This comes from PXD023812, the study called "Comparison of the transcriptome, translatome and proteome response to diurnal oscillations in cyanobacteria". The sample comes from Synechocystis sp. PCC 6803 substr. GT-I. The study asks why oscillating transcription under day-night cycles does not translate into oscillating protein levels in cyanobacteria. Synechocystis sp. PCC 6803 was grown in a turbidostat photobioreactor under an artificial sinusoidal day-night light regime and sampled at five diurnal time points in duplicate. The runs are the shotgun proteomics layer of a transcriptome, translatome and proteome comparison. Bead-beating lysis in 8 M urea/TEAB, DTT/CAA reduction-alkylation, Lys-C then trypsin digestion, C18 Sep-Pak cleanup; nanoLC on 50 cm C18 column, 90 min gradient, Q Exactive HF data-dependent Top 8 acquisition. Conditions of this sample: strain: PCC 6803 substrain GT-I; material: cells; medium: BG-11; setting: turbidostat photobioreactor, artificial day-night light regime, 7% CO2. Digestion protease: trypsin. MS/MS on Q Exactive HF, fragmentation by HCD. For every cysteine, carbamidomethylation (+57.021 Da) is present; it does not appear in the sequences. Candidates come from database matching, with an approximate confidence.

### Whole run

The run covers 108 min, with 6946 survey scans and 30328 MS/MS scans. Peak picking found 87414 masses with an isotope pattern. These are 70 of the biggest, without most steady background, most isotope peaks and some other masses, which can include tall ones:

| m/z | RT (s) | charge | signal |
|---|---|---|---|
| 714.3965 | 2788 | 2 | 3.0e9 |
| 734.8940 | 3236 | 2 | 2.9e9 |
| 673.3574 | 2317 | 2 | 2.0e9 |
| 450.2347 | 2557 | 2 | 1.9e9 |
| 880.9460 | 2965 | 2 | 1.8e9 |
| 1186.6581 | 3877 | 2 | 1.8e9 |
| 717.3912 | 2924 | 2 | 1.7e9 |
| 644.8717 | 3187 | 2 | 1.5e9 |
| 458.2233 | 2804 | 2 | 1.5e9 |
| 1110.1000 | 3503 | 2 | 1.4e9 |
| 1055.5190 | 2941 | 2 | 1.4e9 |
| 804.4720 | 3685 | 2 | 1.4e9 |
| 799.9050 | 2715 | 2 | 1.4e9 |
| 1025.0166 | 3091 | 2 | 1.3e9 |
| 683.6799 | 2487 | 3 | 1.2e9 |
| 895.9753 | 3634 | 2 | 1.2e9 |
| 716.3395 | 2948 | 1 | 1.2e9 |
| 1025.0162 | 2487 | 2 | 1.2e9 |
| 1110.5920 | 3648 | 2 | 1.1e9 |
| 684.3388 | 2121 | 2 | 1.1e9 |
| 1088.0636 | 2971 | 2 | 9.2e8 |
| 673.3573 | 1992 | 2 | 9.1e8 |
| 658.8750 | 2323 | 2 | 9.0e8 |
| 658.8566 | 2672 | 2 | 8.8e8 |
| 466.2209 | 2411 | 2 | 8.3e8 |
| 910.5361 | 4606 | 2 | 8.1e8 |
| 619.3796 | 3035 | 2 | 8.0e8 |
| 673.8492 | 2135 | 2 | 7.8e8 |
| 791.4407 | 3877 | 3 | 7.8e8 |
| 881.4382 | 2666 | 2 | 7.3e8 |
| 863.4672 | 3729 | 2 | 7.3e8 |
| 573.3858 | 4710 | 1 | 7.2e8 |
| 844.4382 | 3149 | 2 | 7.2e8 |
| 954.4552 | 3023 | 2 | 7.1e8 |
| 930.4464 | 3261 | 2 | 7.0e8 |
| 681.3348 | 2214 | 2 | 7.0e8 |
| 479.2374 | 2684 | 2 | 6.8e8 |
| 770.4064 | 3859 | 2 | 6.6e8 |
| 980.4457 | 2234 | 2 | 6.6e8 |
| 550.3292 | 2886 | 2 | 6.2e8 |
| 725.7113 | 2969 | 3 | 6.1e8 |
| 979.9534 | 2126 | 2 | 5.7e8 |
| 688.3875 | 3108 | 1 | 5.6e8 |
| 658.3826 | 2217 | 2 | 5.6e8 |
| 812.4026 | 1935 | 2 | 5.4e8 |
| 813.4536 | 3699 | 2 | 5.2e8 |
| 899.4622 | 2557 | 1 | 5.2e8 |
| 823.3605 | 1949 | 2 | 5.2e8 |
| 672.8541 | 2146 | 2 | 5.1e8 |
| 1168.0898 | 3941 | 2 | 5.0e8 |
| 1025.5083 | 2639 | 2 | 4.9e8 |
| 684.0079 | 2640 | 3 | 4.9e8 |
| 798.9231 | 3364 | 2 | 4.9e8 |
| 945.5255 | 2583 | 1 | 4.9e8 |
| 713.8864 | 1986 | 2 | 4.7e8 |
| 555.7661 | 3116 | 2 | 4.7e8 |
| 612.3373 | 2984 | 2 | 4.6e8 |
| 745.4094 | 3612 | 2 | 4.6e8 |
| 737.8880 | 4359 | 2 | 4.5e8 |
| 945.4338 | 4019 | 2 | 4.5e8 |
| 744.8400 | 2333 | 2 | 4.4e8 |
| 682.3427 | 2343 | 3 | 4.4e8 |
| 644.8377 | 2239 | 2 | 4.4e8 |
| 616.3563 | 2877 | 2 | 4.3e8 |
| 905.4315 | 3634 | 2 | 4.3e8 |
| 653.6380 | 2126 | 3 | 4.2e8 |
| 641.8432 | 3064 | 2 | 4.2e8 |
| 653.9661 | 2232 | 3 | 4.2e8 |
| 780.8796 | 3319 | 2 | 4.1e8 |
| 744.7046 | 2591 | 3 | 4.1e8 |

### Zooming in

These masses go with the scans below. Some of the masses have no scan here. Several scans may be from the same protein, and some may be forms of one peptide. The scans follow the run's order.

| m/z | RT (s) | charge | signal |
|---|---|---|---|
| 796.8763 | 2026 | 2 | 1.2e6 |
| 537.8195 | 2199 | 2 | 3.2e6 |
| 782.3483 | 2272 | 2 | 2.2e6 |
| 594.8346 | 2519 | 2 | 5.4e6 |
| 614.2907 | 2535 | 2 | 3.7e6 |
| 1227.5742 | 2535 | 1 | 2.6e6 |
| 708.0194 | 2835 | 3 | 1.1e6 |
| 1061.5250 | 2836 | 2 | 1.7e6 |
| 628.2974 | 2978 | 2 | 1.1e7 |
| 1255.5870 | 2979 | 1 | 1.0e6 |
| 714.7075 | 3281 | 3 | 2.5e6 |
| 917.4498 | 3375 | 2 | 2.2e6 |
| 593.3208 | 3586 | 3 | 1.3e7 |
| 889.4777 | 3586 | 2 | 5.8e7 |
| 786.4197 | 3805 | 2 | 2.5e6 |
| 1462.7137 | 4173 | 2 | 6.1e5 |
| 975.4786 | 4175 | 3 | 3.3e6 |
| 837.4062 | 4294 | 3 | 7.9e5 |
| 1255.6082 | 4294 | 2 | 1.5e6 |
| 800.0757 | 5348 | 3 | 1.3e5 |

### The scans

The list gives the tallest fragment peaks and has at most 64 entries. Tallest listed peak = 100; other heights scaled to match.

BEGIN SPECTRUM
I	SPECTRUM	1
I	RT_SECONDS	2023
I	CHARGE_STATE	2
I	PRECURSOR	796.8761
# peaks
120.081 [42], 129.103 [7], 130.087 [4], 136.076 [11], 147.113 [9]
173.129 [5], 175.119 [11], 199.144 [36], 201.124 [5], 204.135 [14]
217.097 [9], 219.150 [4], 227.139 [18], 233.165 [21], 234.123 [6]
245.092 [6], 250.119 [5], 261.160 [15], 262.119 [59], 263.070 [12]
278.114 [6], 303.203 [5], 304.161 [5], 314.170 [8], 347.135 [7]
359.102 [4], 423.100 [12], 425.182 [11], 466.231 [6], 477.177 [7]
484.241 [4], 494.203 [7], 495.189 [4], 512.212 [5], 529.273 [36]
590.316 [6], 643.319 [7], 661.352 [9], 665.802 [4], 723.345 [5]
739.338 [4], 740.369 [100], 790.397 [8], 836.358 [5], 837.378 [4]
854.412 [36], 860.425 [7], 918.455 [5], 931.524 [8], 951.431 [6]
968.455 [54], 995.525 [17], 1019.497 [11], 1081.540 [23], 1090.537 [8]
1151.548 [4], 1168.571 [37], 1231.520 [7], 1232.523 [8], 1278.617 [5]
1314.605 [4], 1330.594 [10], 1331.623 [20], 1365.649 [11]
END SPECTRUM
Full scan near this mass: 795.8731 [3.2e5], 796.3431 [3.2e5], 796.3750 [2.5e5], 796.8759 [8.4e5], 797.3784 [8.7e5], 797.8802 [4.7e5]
Peptide call: FNYSLNNPNPQER - 99%
Protein: Slr0552 protein (slr0552, Q55514)
Fragment assignments:
immonium F: 120.08
immonium Y: 136.08
internal-SL-CO: 173.13
y1: 175.12
internal-SL: 201.12
a2: 234.12
b2-NH3: 245.09
internal-NY-CO: 250.12
b2: 262.12
internal-NY: 278.11
y2: 304.16
b3: 425.18
b4-H2O: 494.20
b4-NH3: 495.19
b4: 512.21
y4: 529.27
y5: 643.32
y12^2: 723.35
b6: 739.34
y6: 740.37
b7-NH3: 836.36
y7-NH3: 837.38
y7: 854.41
y8-NH3: 951.43
y8: 968.46
y9: 1081.54
y10-NH3: 1151.55
y10: 1168.57
y11-NH3: 1314.61
y11: 1331.62

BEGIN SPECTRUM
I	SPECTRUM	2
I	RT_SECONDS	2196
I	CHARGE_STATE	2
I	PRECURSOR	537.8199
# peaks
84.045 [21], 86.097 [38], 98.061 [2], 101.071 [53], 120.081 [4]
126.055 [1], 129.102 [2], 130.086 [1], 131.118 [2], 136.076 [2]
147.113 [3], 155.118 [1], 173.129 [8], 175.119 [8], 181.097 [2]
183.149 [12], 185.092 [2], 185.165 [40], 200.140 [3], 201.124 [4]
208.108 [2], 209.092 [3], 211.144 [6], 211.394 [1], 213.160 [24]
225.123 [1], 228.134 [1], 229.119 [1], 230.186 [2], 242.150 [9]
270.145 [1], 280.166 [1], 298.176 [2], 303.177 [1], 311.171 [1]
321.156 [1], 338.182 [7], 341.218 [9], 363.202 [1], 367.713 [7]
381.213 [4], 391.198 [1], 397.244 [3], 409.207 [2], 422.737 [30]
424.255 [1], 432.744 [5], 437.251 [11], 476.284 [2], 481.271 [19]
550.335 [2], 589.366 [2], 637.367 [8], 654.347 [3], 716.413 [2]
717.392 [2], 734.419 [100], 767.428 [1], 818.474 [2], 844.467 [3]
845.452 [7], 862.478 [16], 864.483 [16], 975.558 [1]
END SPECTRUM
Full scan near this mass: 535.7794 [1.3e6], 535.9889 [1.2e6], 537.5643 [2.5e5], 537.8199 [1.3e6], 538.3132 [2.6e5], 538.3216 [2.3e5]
Peptide call: VLQPSIVYR - 99%
Protein: Sll0022 protein (sll0022, Q55659)
Fragment assignments:
immonium Q-NH3: 84.05
immonium L/I: 86.10
immonium Q: 101.07
immonium Y: 136.08
internal-SI-CO: 173.13
y1: 175.12
internal-PS: 185.09
a2: 185.17
internal-SI: 201.12
b2: 213.16
internal-LQ: 242.15
internal-PSI-H2O: 280.17
internal-PSI: 298.18
y2-NH3: 321.16
y2: 338.18
b3: 341.22
y6^2: 367.71
internal-PSIV: 397.24
y7-H2O^2: 422.74
y3: 437.25
y4: 550.34
y5: 637.37
y6-H2O: 716.41
y6-NH3: 717.39
y6: 734.42
y7-H2O: 844.47
y7-NH3: 845.45
y7: 862.48
y8: 975.56

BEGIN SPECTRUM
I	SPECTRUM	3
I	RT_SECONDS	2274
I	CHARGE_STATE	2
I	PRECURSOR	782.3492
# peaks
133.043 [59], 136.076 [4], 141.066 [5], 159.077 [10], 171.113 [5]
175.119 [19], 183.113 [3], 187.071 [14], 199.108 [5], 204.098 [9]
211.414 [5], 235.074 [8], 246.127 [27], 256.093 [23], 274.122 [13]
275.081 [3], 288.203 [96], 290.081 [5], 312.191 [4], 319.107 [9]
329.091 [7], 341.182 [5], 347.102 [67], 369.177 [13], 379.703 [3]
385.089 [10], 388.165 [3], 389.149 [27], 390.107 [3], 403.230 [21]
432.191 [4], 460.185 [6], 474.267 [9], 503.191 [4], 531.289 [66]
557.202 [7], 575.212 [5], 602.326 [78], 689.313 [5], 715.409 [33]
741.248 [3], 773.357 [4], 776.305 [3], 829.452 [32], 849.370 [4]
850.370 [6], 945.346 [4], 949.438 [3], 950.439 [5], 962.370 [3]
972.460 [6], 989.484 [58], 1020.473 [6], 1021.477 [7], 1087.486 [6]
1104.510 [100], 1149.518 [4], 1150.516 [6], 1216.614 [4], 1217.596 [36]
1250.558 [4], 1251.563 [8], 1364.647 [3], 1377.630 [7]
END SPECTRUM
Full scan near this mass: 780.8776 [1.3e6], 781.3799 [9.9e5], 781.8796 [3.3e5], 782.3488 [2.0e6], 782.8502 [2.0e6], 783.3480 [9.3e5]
Peptide call: GECLDCNLAGADLR - 99%
Protein: Uncharacterized protein slr0516 (slr0516, Q55837)
Fragment assignments:
immonium C(cam): 133.04
a2: 159.08
y1: 175.12
b2: 187.07
internal-CL-CO: 246.13
internal-CL: 274.12
internal-CN: 275.08
y2: 288.20
internal-EC: 290.08
a3: 319.11
b3-H2O: 329.09
b3: 347.10
internal-CNL: 388.17
internal-CLD: 389.15
internal-DCN: 390.11
y3: 403.23
a4: 432.19
b4: 460.19
y4: 474.27
internal-LDCN: 503.19
y5: 531.29
b5-H2O: 557.20
b5: 575.21
y6: 602.33
y12^2: 689.31
y7: 715.41
y8: 829.45
b8-NH3: 945.35
b8: 962.37
y9-NH3: 972.46
y9: 989.48
y10-NH3: 1087.49
y10: 1104.51
y11: 1217.60
y12: 1377.63

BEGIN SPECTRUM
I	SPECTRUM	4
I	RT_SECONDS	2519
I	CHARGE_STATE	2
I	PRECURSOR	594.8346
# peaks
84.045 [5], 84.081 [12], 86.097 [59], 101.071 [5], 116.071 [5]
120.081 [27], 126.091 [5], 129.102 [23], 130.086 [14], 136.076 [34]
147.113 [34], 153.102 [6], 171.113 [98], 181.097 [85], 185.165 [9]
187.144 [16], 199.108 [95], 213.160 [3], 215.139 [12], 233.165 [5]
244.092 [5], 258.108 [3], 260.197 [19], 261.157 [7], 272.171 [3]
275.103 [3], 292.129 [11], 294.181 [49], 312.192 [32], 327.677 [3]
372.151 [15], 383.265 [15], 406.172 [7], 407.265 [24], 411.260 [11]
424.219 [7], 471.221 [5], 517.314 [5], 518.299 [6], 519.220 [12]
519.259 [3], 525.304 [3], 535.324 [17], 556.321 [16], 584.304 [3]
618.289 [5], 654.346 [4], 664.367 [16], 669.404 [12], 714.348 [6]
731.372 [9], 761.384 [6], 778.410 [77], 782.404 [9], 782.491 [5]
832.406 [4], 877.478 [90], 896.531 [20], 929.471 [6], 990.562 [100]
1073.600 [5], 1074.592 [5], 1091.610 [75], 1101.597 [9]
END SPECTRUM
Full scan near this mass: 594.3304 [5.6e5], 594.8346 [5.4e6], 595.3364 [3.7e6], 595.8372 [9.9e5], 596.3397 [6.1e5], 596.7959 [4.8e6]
Peptide call: PTLVNEQFLK - 99%
Protein: Slr0552 protein (slr0552, Q55514)
Fragment assignments:
immonium E-H2O: 84.05
immonium K-NH3: 84.08
immonium L/I: 86.10
immonium Q: 101.07
immonium F: 120.08
y1-H2O: 129.10
y1-NH3: 130.09
y1: 147.11
a2: 171.11
b2-H2O: 181.10
internal-LV-CO: 185.17
internal-TL-CO: 187.14
b2: 199.11
internal-LV: 213.16
internal-TL: 215.14
internal-NE: 244.09
internal-EQ: 258.11
y2: 260.20
b3-H2O: 294.18
b3: 312.19
internal-NEQ: 372.15
a4: 383.27
y3: 407.27
b4: 411.26
internal-VNEQ: 471.22
y4-H2O: 517.31
y4-NH3: 518.30
internal-NEQF: 519.22
b5: 525.30
y4: 535.32
b6: 654.35
y5: 664.37
y6-NH3: 761.38
y6: 778.41
b7: 782.40
y7: 877.48
b8: 929.47
y8: 990.56
y9-H2O: 1073.60
y9-NH3: 1074.59
y9: 1091.61

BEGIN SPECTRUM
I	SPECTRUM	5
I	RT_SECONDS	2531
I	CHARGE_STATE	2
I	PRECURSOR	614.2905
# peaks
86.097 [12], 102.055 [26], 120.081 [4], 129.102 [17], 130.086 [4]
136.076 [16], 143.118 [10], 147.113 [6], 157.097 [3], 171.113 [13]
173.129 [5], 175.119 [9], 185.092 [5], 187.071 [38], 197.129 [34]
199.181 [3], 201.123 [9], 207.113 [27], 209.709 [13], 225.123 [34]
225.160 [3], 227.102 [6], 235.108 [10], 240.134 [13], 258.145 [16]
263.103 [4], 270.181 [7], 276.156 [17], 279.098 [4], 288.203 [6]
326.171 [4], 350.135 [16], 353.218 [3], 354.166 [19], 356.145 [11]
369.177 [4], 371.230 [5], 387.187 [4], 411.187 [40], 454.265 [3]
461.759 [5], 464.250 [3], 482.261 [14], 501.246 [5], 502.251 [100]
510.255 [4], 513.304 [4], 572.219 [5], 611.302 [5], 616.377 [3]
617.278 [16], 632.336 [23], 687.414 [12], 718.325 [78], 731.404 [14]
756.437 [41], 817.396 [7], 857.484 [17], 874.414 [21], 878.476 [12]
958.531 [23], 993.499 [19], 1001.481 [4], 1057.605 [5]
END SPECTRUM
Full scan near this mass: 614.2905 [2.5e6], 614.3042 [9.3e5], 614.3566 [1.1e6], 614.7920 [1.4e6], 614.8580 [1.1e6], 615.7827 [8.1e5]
Peptide call: (-17.03)-QLEGVTDPEEK - 99%
Protein: GMP synthase [glutamine-hydrolyzing] (guaA, P49057)
Fragment assignments:
immonium L/I: 86.10
immonium E: 102.06
y1-H2O: 129.10
y1-NH3: 130.09
y1: 147.11
internal-GV: 157.10
internal-VT-CO: 173.13
internal-EG: 187.07
a2: 197.13
internal-VT: 201.12
b2-H2O: 207.11
b2: 225.12
internal-PE: 227.10
y2-H2O: 258.15
y2: 276.16
a3: 326.17
b3: 354.17
internal-PEE: 356.15
y3-H2O: 387.19
b4: 411.19
a5: 482.26
y4: 502.25
b5: 510.26
b6: 611.30
y5: 617.28
y6: 718.33
y7: 817.40
y8: 874.41
Probable co-eluting peptide: AYDFVSQELR/2 at m/z 614.30, with y1 175.12, b2 235.11, y2 288.20, b3 350.14, y5 632.34, y6 731.40, y7 878.48, y8 993.50

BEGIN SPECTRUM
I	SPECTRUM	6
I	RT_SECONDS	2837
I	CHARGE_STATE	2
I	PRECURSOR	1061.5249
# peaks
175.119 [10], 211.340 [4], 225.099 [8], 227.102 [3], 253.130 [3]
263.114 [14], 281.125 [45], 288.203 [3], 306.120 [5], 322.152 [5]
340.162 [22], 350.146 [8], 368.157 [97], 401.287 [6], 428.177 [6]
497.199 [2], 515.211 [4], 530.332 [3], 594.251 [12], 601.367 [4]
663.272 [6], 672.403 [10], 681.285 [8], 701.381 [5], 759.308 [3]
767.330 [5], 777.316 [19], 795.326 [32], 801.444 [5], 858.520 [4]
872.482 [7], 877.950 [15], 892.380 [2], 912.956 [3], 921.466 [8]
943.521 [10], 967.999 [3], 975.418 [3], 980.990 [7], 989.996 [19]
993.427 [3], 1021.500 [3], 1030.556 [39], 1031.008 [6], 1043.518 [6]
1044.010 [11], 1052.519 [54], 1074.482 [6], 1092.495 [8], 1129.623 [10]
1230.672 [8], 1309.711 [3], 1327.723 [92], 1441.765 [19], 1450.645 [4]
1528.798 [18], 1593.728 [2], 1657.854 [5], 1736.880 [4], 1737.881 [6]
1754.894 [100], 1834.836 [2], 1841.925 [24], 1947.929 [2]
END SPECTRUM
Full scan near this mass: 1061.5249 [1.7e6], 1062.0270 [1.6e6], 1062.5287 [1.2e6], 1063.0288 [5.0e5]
Peptide call: (+42.01)-THSPESNPTVSAAEAAELIR - 99%
Protein: RuBisCO accumulation factor 1 (raf1, Q55875)
Fragment assignments:
y1: 175.12
internal-HS: 225.10
internal-PE: 227.10
a2: 253.13
b2-H2O: 263.11
b2: 281.13
y2: 288.20
internal-HSP: 322.15
a3: 340.16
b3-H2O: 350.15
b3: 368.16
y3: 401.29
internal-PESN: 428.18
y4: 530.33
b5: 594.25
y5: 601.37
b6-H2O: 663.27
y6: 672.40
b6: 681.29
a7: 767.33
b7-H2O: 777.32
b7: 795.33
y7: 801.44
y8: 872.48
y17^2: 877.95
b8: 892.38
y18-NH3^2: 912.96
y18^2: 921.47
y9: 943.52
b9-H2O: 975.42
y19-H2O^2: 980.99
y19^2: 990.00
b9: 993.43
y10: 1030.56
precursor-H2O^2: 1052.52
b10-H2O: 1074.48
b10: 1092.50
y11: 1129.62
y12: 1230.67
y13-H2O: 1309.71
y13: 1327.72
y14: 1441.77
b14: 1450.65
y15: 1528.80
y16: 1657.85
y17-H2O: 1736.88
y17-NH3: 1737.88
y17: 1754.89
b18: 1834.84
y18: 1841.93
b19: 1947.93

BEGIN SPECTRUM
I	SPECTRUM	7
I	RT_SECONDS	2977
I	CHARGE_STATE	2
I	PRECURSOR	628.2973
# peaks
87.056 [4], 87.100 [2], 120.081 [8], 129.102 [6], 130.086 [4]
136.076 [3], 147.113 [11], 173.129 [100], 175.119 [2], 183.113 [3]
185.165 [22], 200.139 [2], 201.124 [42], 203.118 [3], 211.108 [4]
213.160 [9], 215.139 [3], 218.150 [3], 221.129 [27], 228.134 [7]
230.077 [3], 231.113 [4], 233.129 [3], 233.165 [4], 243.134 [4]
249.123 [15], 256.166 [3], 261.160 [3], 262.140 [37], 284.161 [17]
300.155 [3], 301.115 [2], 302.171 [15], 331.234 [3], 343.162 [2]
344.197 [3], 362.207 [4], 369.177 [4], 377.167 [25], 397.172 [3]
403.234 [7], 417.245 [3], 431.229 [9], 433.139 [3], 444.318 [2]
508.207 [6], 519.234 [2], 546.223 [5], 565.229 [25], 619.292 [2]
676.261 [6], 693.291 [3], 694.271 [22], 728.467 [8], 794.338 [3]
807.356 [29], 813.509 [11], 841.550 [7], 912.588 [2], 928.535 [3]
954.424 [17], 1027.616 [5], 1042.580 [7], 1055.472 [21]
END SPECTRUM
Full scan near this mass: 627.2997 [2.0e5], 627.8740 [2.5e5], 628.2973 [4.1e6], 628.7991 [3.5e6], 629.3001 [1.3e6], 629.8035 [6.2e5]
Peptide call: SLTFLEGMN(+0.98)DK - 99%
Protein: Slr0552 protein (slr0552, Q55514)
Fragment assignments:
immonium F: 120.08
y1-H2O: 129.10
y1-NH3: 130.09
y1: 147.11
a2: 173.13
b2-H2O: 183.11
b2: 201.12
internal-LT: 215.14
internal-TF-CO: 221.13
internal-TF-H2O: 231.11
internal-FL-CO: 233.17
internal-LE: 243.13
internal-TF: 249.12
internal-FL: 261.16
y2: 262.14
b3-H2O: 284.16
internal-LEG: 300.16
b3: 302.17
internal-LTF-H2O: 344.20
internal-LTF: 362.21
y3: 377.17
b4-H2O: 431.23
internal-EGMN(+0.98): 433.14
y4: 508.21
y9-H2O^2: 519.23
y5: 565.23
precursor-H2O^2: 619.29
y6-H2O: 676.26
y6: 694.27
y7: 807.36
y8: 954.42
y9: 1055.47

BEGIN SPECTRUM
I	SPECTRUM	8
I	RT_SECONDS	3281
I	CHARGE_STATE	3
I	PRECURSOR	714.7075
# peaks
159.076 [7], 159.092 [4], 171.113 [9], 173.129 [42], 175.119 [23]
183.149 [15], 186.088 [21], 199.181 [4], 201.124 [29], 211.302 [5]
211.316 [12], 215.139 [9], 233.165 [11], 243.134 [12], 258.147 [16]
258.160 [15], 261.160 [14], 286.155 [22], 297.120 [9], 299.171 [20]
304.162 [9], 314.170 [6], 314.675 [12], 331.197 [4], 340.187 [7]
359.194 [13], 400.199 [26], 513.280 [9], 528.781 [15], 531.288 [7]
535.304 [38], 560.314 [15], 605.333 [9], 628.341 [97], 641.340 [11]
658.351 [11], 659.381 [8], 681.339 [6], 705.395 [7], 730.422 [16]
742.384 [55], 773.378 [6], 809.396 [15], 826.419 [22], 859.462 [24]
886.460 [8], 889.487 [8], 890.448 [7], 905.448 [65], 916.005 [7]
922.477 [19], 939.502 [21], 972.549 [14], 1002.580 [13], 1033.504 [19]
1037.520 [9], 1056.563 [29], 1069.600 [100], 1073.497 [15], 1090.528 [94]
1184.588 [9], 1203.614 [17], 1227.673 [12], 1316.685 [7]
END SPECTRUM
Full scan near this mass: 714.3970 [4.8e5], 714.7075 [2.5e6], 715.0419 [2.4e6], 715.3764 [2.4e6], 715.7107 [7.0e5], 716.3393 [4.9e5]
Peptide call: VWNLQGQLLGQYNPNLER - 99%
Protein: Uncharacterized WD repeat-containing protein slr1410 (slr1410, P73595)
Fragment assignments:
immonium W: 159.09
internal-LG: 171.11
y1: 175.12
internal-QG: 186.09
internal-LE-CO: 215.14
internal-LE: 243.13
a2: 258.16
b2: 286.16
internal-LQG: 299.17
y2: 304.16
y5^2: 314.68
b3: 400.20
b4: 513.28
y4: 531.29
y5: 628.34
b5: 641.34
b6-NH3: 681.34
y6: 742.38
b7-NH3: 809.40
b7: 826.42
y7: 905.45
b8-NH3: 922.48
b8: 939.50
y8: 1033.50
y9-NH3: 1073.50
y9: 1090.53
y10: 1203.61
y11: 1316.69

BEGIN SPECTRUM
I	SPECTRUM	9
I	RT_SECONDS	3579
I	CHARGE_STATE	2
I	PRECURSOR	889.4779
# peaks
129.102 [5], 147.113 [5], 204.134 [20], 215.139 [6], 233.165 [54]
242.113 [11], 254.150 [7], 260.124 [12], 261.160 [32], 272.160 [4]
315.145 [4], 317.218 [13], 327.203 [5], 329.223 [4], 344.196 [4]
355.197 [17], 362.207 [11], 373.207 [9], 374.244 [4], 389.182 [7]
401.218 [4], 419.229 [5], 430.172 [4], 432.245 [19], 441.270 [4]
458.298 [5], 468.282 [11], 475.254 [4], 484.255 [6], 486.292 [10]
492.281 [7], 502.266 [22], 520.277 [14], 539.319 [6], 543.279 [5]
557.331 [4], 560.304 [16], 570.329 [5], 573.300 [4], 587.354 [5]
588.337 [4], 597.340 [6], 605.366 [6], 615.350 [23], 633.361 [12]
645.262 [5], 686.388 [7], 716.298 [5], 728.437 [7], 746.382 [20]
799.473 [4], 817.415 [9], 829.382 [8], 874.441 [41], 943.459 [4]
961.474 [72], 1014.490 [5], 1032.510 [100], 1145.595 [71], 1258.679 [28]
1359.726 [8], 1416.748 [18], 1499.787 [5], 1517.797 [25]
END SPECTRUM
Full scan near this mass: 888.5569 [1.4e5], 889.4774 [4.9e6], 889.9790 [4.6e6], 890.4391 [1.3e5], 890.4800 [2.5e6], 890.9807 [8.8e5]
Peptide call: FITGTLLASGAWQDLGK - 99%
Protein: Slr0552 protein (slr0552, Q55514)
Fragment assignments:
y1-H2O: 129.10
y1: 147.11
y2: 204.13
internal-IT: 215.14
a2: 233.17
internal-TGT-H2O: 242.11
internal-ITG-H2O: 254.15
internal-TGT: 260.12
b2: 261.16
internal-ITG: 272.16
internal-WQ: 315.15
y3: 317.22
b3-H2O: 344.20
b3: 362.21
internal-ITGT: 373.21
b4-H2O: 401.22
b4: 419.23
internal-WQD: 430.17
y4: 432.25
a5: 492.28
b5-H2O: 502.27
b5: 520.28
y5-NH3: 543.28
y5: 560.30
y11^2: 573.30
a6: 605.37
b6-H2O: 615.35
b6: 633.36
b7-H2O: 728.44
y6: 746.38
b8-H2O: 799.47
y7: 817.42
y8: 874.44
y9-H2O: 943.46
y9: 961.47
y10: 1032.51
y11: 1145.60
y12: 1258.68
y13: 1359.73
y14: 1416.75
y15-H2O: 1499.79
y15: 1517.80

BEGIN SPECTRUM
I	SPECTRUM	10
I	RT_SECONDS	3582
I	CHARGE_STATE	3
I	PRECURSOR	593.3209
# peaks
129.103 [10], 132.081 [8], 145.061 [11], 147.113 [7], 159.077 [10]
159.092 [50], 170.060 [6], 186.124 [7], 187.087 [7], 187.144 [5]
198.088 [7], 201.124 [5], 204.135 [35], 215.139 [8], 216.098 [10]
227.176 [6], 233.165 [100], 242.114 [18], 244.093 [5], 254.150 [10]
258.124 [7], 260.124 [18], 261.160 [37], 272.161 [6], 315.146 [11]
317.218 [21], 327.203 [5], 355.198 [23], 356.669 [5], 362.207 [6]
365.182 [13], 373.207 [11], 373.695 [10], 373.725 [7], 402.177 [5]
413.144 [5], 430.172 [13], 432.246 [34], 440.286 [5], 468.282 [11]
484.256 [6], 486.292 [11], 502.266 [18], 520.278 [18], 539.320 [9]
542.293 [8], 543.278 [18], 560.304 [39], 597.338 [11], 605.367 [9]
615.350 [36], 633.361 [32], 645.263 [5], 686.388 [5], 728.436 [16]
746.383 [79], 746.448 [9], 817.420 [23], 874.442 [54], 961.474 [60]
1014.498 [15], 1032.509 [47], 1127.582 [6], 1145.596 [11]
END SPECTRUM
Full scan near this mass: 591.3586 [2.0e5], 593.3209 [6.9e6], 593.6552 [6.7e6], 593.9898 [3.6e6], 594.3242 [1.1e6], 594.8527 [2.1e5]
Same neutral mass as scan 9, in a different charge state and at about the same time. The peaks in common include scan 9's y4, y5, y6, y7, y8, y9, y10 and y11.
Peptide call: FITGTLLASGAWQDLGK - 99%
Protein: Slr0552 protein (slr0552, Q55514)
Fragment assignments:
y1-H2O: 129.10
internal-SG: 145.06
y1: 147.11
internal-TG: 159.08
immonium W: 159.09
y2-H2O: 186.12
internal-IT-CO: 187.14
internal-ASG-H2O: 198.09
y2: 204.14
internal-IT: 215.14
internal-ASG: 216.10
internal-LL: 227.18
a2: 233.17
internal-TGT-H2O: 242.11
internal-QD: 244.09
internal-ITG-H2O: 254.15
internal-AW: 258.12
internal-TGT: 260.12
b2: 261.16
internal-ITG: 272.16
internal-WQ: 315.15
y3: 317.22
b3: 362.21
y6-NH3^2: 365.18
internal-ITGT: 373.21
y6^2: 373.70
internal-SGAW: 402.18
internal-WQD: 430.17
y4: 432.25
b5-H2O: 502.27
b5: 520.28
y5-H2O: 542.29
y5-NH3: 543.28
y5: 560.30
a6: 605.37
b6-H2O: 615.35
b6: 633.36
b7-H2O: 728.44
y6: 746.38
b7: 746.45
y7: 817.42
y8: 874.44
y9: 961.47
y10-H2O: 1014.50
y10: 1032.51
y11-H2O: 1127.58
y11: 1145.60

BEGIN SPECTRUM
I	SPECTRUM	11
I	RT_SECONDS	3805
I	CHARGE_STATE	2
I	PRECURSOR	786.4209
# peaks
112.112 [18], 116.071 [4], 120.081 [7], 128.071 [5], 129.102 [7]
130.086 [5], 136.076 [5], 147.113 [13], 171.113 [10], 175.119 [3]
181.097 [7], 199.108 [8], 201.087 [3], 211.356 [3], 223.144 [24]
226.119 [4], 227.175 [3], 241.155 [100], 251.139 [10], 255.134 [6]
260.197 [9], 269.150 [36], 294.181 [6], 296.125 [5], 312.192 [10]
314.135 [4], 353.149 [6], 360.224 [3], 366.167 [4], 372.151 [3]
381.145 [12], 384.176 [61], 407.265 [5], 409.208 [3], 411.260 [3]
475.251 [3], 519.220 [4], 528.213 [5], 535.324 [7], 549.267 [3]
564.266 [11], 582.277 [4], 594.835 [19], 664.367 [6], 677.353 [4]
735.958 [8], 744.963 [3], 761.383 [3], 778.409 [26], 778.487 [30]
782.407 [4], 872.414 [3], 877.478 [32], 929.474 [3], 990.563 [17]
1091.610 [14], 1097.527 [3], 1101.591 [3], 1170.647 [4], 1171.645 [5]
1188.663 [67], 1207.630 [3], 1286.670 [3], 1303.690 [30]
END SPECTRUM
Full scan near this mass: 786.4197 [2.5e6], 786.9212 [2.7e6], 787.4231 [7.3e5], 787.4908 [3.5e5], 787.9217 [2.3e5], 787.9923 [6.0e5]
Against scan 4, this peptide measures about 383.17 Da heavier. The peaks in common include scan 4's y2, y3, y4, y5, y6, y7, y8 and y9. Shifted by that mass: that scan's b2 to 582.28 (b5 here).
Peptide call: (+26.02)-ELDPTLVNEQFLK - 85% or something else - 15%
Protein: Slr0552 protein (slr0552, Q55514)
Fragment assignments:
immonium F: 120.08
a1: 128.07
y1-H2O: 129.10
y1-NH3: 130.09
y1: 147.11
internal-PT-CO: 171.11
internal-PT-H2O: 181.10
internal-PT: 199.11
a2: 241.16
b2-H2O: 251.14
y2: 260.20
b2: 269.15
internal-PTL-H2O: 294.18
internal-DPT-H2O: 296.13
internal-PTL: 312.19
internal-DPT: 314.14
b3-H2O: 366.17
internal-NEQ: 372.15
b3: 384.18
y3: 407.27
internal-PTLV: 411.26
internal-NEQF: 519.22
y4: 535.32
b5-H2O: 564.27
b5: 582.28
y10^2: 594.84
y5: 664.37
b6-H2O: 677.35
y6-NH3: 761.38
y6: 778.41
y7: 877.48
y8: 990.56
y9: 1091.61
y10-H2O: 1170.65
y10-NH3: 1171.65
y10: 1188.66
y11-NH3: 1286.67
y11: 1303.69

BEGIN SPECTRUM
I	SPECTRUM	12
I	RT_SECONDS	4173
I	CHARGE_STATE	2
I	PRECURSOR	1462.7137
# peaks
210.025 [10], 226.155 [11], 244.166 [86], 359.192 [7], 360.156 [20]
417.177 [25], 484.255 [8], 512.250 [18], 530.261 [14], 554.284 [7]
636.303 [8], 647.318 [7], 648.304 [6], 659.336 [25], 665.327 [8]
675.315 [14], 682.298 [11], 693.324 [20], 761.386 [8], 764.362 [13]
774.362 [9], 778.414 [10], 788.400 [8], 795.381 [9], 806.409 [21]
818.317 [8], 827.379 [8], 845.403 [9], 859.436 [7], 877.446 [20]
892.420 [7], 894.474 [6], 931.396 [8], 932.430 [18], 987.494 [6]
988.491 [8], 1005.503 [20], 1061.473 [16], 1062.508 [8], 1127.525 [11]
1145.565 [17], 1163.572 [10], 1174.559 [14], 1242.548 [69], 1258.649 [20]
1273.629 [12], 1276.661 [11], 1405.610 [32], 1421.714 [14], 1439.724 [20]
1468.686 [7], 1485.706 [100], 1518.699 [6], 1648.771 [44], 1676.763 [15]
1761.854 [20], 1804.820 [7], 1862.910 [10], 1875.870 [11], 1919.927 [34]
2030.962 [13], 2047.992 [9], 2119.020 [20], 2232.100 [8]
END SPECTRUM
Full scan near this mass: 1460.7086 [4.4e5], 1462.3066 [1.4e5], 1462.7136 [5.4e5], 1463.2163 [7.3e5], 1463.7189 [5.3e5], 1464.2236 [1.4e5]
Peptide call: LGPFDYLAQGTLYPDVIESADSNVDPK - 99%
Protein: GMP synthase [glutamine-hydrolyzing] (guaA, P49057)
Fragment assignments:
y2-H2O: 226.16
y2: 244.17
y3: 359.19
internal-PFD: 360.16
internal-GPFD: 417.18
b5-H2O: 512.25
b5: 530.26
internal-PDVIE: 554.28
internal-PFDYL: 636.30
y6: 659.34
a6: 665.33
b6-H2O: 675.32
b6: 693.32
y7: 774.36
a7: 778.41
b7-H2O: 788.40
b7: 806.41
y8: 845.40
b8-H2O: 859.44
b8: 877.45
y9: 932.43
b9-H2O: 987.49
b9: 1005.50
y10: 1061.47
b11-H2O: 1145.57
b11: 1163.57
y11: 1174.56
b12-H2O: 1258.65
y12: 1273.63
b12: 1276.66
b13-H2O: 1421.71
b13: 1439.72
y14-NH3: 1468.69
y14: 1485.71
y15: 1648.77
y16: 1761.85
y17: 1862.91
y18: 1919.93
y19-NH3: 2030.96
y19: 2047.99
y20: 2119.02
y21: 2232.10

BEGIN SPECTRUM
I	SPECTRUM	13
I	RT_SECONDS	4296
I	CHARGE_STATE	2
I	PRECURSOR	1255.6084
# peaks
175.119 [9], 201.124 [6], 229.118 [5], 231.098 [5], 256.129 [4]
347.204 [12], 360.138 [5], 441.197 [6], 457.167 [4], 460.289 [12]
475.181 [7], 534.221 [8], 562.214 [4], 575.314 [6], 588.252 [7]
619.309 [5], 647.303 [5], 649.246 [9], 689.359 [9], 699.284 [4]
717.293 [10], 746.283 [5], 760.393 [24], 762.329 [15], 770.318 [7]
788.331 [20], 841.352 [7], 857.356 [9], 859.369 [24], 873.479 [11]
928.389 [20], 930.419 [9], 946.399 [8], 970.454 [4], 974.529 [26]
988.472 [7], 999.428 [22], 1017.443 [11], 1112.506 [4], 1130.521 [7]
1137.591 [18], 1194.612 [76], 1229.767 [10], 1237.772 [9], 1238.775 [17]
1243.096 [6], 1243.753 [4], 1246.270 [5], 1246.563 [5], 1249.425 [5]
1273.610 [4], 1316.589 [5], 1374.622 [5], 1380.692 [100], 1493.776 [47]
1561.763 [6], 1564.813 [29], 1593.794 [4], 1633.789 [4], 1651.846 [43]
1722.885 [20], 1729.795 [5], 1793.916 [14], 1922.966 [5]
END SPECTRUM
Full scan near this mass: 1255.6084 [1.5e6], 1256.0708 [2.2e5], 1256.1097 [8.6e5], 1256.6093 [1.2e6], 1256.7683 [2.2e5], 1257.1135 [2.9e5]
Peptide call: DITEEEAASAIWGYTIANDITAR - 99%
Protein: 5-oxo-1,2,5-tricarboxilic-3-penten acid decarboxilase/isomer (hpcE, P73637)
Fragment assignments:
y1: 175.12
a2: 201.12
b2: 229.12
internal-TE: 231.10
y3: 347.20
internal-TEE: 360.14
b4-H2O: 441.20
y4: 460.29
y5: 575.31
b5: 588.25
y6: 689.36
b6-H2O: 699.28
b6: 717.29
y7: 760.39
b7-H2O: 770.32
b7: 788.33
b8-H2O: 841.35
b8: 859.37
y8: 873.48
b9-H2O: 928.39
b9: 946.40
y9: 974.53
b10-H2O: 999.43
b10: 1017.44
b11-H2O: 1112.51
b11: 1130.52
y10: 1137.59
y11: 1194.61
y12: 1380.69
y13: 1493.78
y14: 1564.81
y15: 1651.85
y16: 1722.89
y17: 1793.92
y18: 1922.97

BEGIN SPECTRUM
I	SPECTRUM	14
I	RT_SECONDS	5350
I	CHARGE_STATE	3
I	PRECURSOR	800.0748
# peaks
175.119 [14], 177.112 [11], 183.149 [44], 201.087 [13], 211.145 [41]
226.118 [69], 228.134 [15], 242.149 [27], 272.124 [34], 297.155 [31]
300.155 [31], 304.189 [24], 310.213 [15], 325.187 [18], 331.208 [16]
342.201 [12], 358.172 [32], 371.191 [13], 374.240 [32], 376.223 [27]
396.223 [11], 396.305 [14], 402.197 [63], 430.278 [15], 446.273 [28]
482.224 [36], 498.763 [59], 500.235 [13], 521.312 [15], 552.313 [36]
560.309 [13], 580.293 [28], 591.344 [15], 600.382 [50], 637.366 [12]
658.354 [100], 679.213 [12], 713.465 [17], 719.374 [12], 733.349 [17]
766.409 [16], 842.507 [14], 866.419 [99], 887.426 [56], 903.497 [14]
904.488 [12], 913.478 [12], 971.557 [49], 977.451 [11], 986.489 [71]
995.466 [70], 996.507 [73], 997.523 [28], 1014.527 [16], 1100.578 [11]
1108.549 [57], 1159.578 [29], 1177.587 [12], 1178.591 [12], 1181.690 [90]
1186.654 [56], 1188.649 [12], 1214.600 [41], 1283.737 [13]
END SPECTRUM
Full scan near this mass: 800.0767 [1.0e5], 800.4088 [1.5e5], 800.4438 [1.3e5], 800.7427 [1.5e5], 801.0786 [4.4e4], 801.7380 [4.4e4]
Peptide call: APVQAAVEFTYLLEGCQFNLK - 98%
Protein: Slr0552 protein (slr0552, Q55514)
Fragment assignments:
internal-AAV: 242.15
internal-AVE: 300.16
y5^2: 325.19
internal-AAVE: 371.19
y3: 374.24
b4: 396.22
y4: 521.31
b7: 637.37
b8: 766.41
y7: 866.42
b9: 913.48
y8-H2O: 977.45
y8: 995.47
b10-H2O: 996.51
b10: 1014.53
y9: 1108.55
b11-H2O: 1159.58
b11: 1177.59
b11+i: 1178.59

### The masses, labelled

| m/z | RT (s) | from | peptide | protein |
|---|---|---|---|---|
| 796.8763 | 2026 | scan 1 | FNYSLNNPNPQER | Slr0552 protein (Q55514) |
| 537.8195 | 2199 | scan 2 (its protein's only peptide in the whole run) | VLQPSIVYR | Sll0022 protein (Q55659) (rests on one peptide) |
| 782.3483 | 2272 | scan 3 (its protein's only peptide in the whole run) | GECLDCNLAGADLR | slr0516 (rests on one peptide) |
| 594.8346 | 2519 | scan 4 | PTLVNEQFLK | Slr0552 protein (Q55514) |
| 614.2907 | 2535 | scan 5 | (-17.03)-QLEGVTDPEEK | guaA |
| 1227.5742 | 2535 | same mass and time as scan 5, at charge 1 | (-17.03)-QLEGVTDPEEK | guaA |
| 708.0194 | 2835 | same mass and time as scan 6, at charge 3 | (+42.01)-THSPESNPTVSAAEAAELIR | raf1 |
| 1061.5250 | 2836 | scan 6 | (+42.01)-THSPESNPTVSAAEAAELIR | raf1 |
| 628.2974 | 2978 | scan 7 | SLTFLEGMN(+0.98)DK | Slr0552 protein (Q55514) |
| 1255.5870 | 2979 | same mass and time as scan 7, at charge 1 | SLTFLEGMN(+0.98)DK | Slr0552 protein (Q55514) |
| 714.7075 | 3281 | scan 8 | VWNLQGQLLGQYNPNLER | slr1410 |
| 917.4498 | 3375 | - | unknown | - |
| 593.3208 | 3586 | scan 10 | FITGTLLASGAWQDLGK | Slr0552 protein (Q55514) |
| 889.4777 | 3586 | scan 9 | FITGTLLASGAWQDLGK | Slr0552 protein (Q55514) |
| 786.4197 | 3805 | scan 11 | (+26.02)-ELDPTLVNEQFLK | Slr0552 protein (Q55514) |
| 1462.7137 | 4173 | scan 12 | LGPFDYLAQGTLYPDVIESADSNVDPK | guaA |
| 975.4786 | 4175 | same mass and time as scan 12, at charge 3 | LGPFDYLAQGTLYPDVIESADSNVDPK | guaA |
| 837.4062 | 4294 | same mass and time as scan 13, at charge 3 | DITEEEAASAIWGYTIANDITAR | hpcE |
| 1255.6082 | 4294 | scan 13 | DITEEEAASAIWGYTIANDITAR | hpcE |
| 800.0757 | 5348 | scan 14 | APVQAAVEFTYLLEGCQFNLK | Slr0552 protein (Q55514) |

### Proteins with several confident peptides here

- Scans 1, 4, 7, 9, 10, 11 and 14: 6 peptides of Slr0552 protein (slr0552, Q55514). These scans cover residues 29-41, 79-89, 135-172 and 195-207 of its 244 residues.
- Scans 5 and 12: 2 peptides of GMP synthase [glutamine-hydrolyzing] (guaA, P49057). These scans cover residues 308-318 and 337-363 of its 542 residues.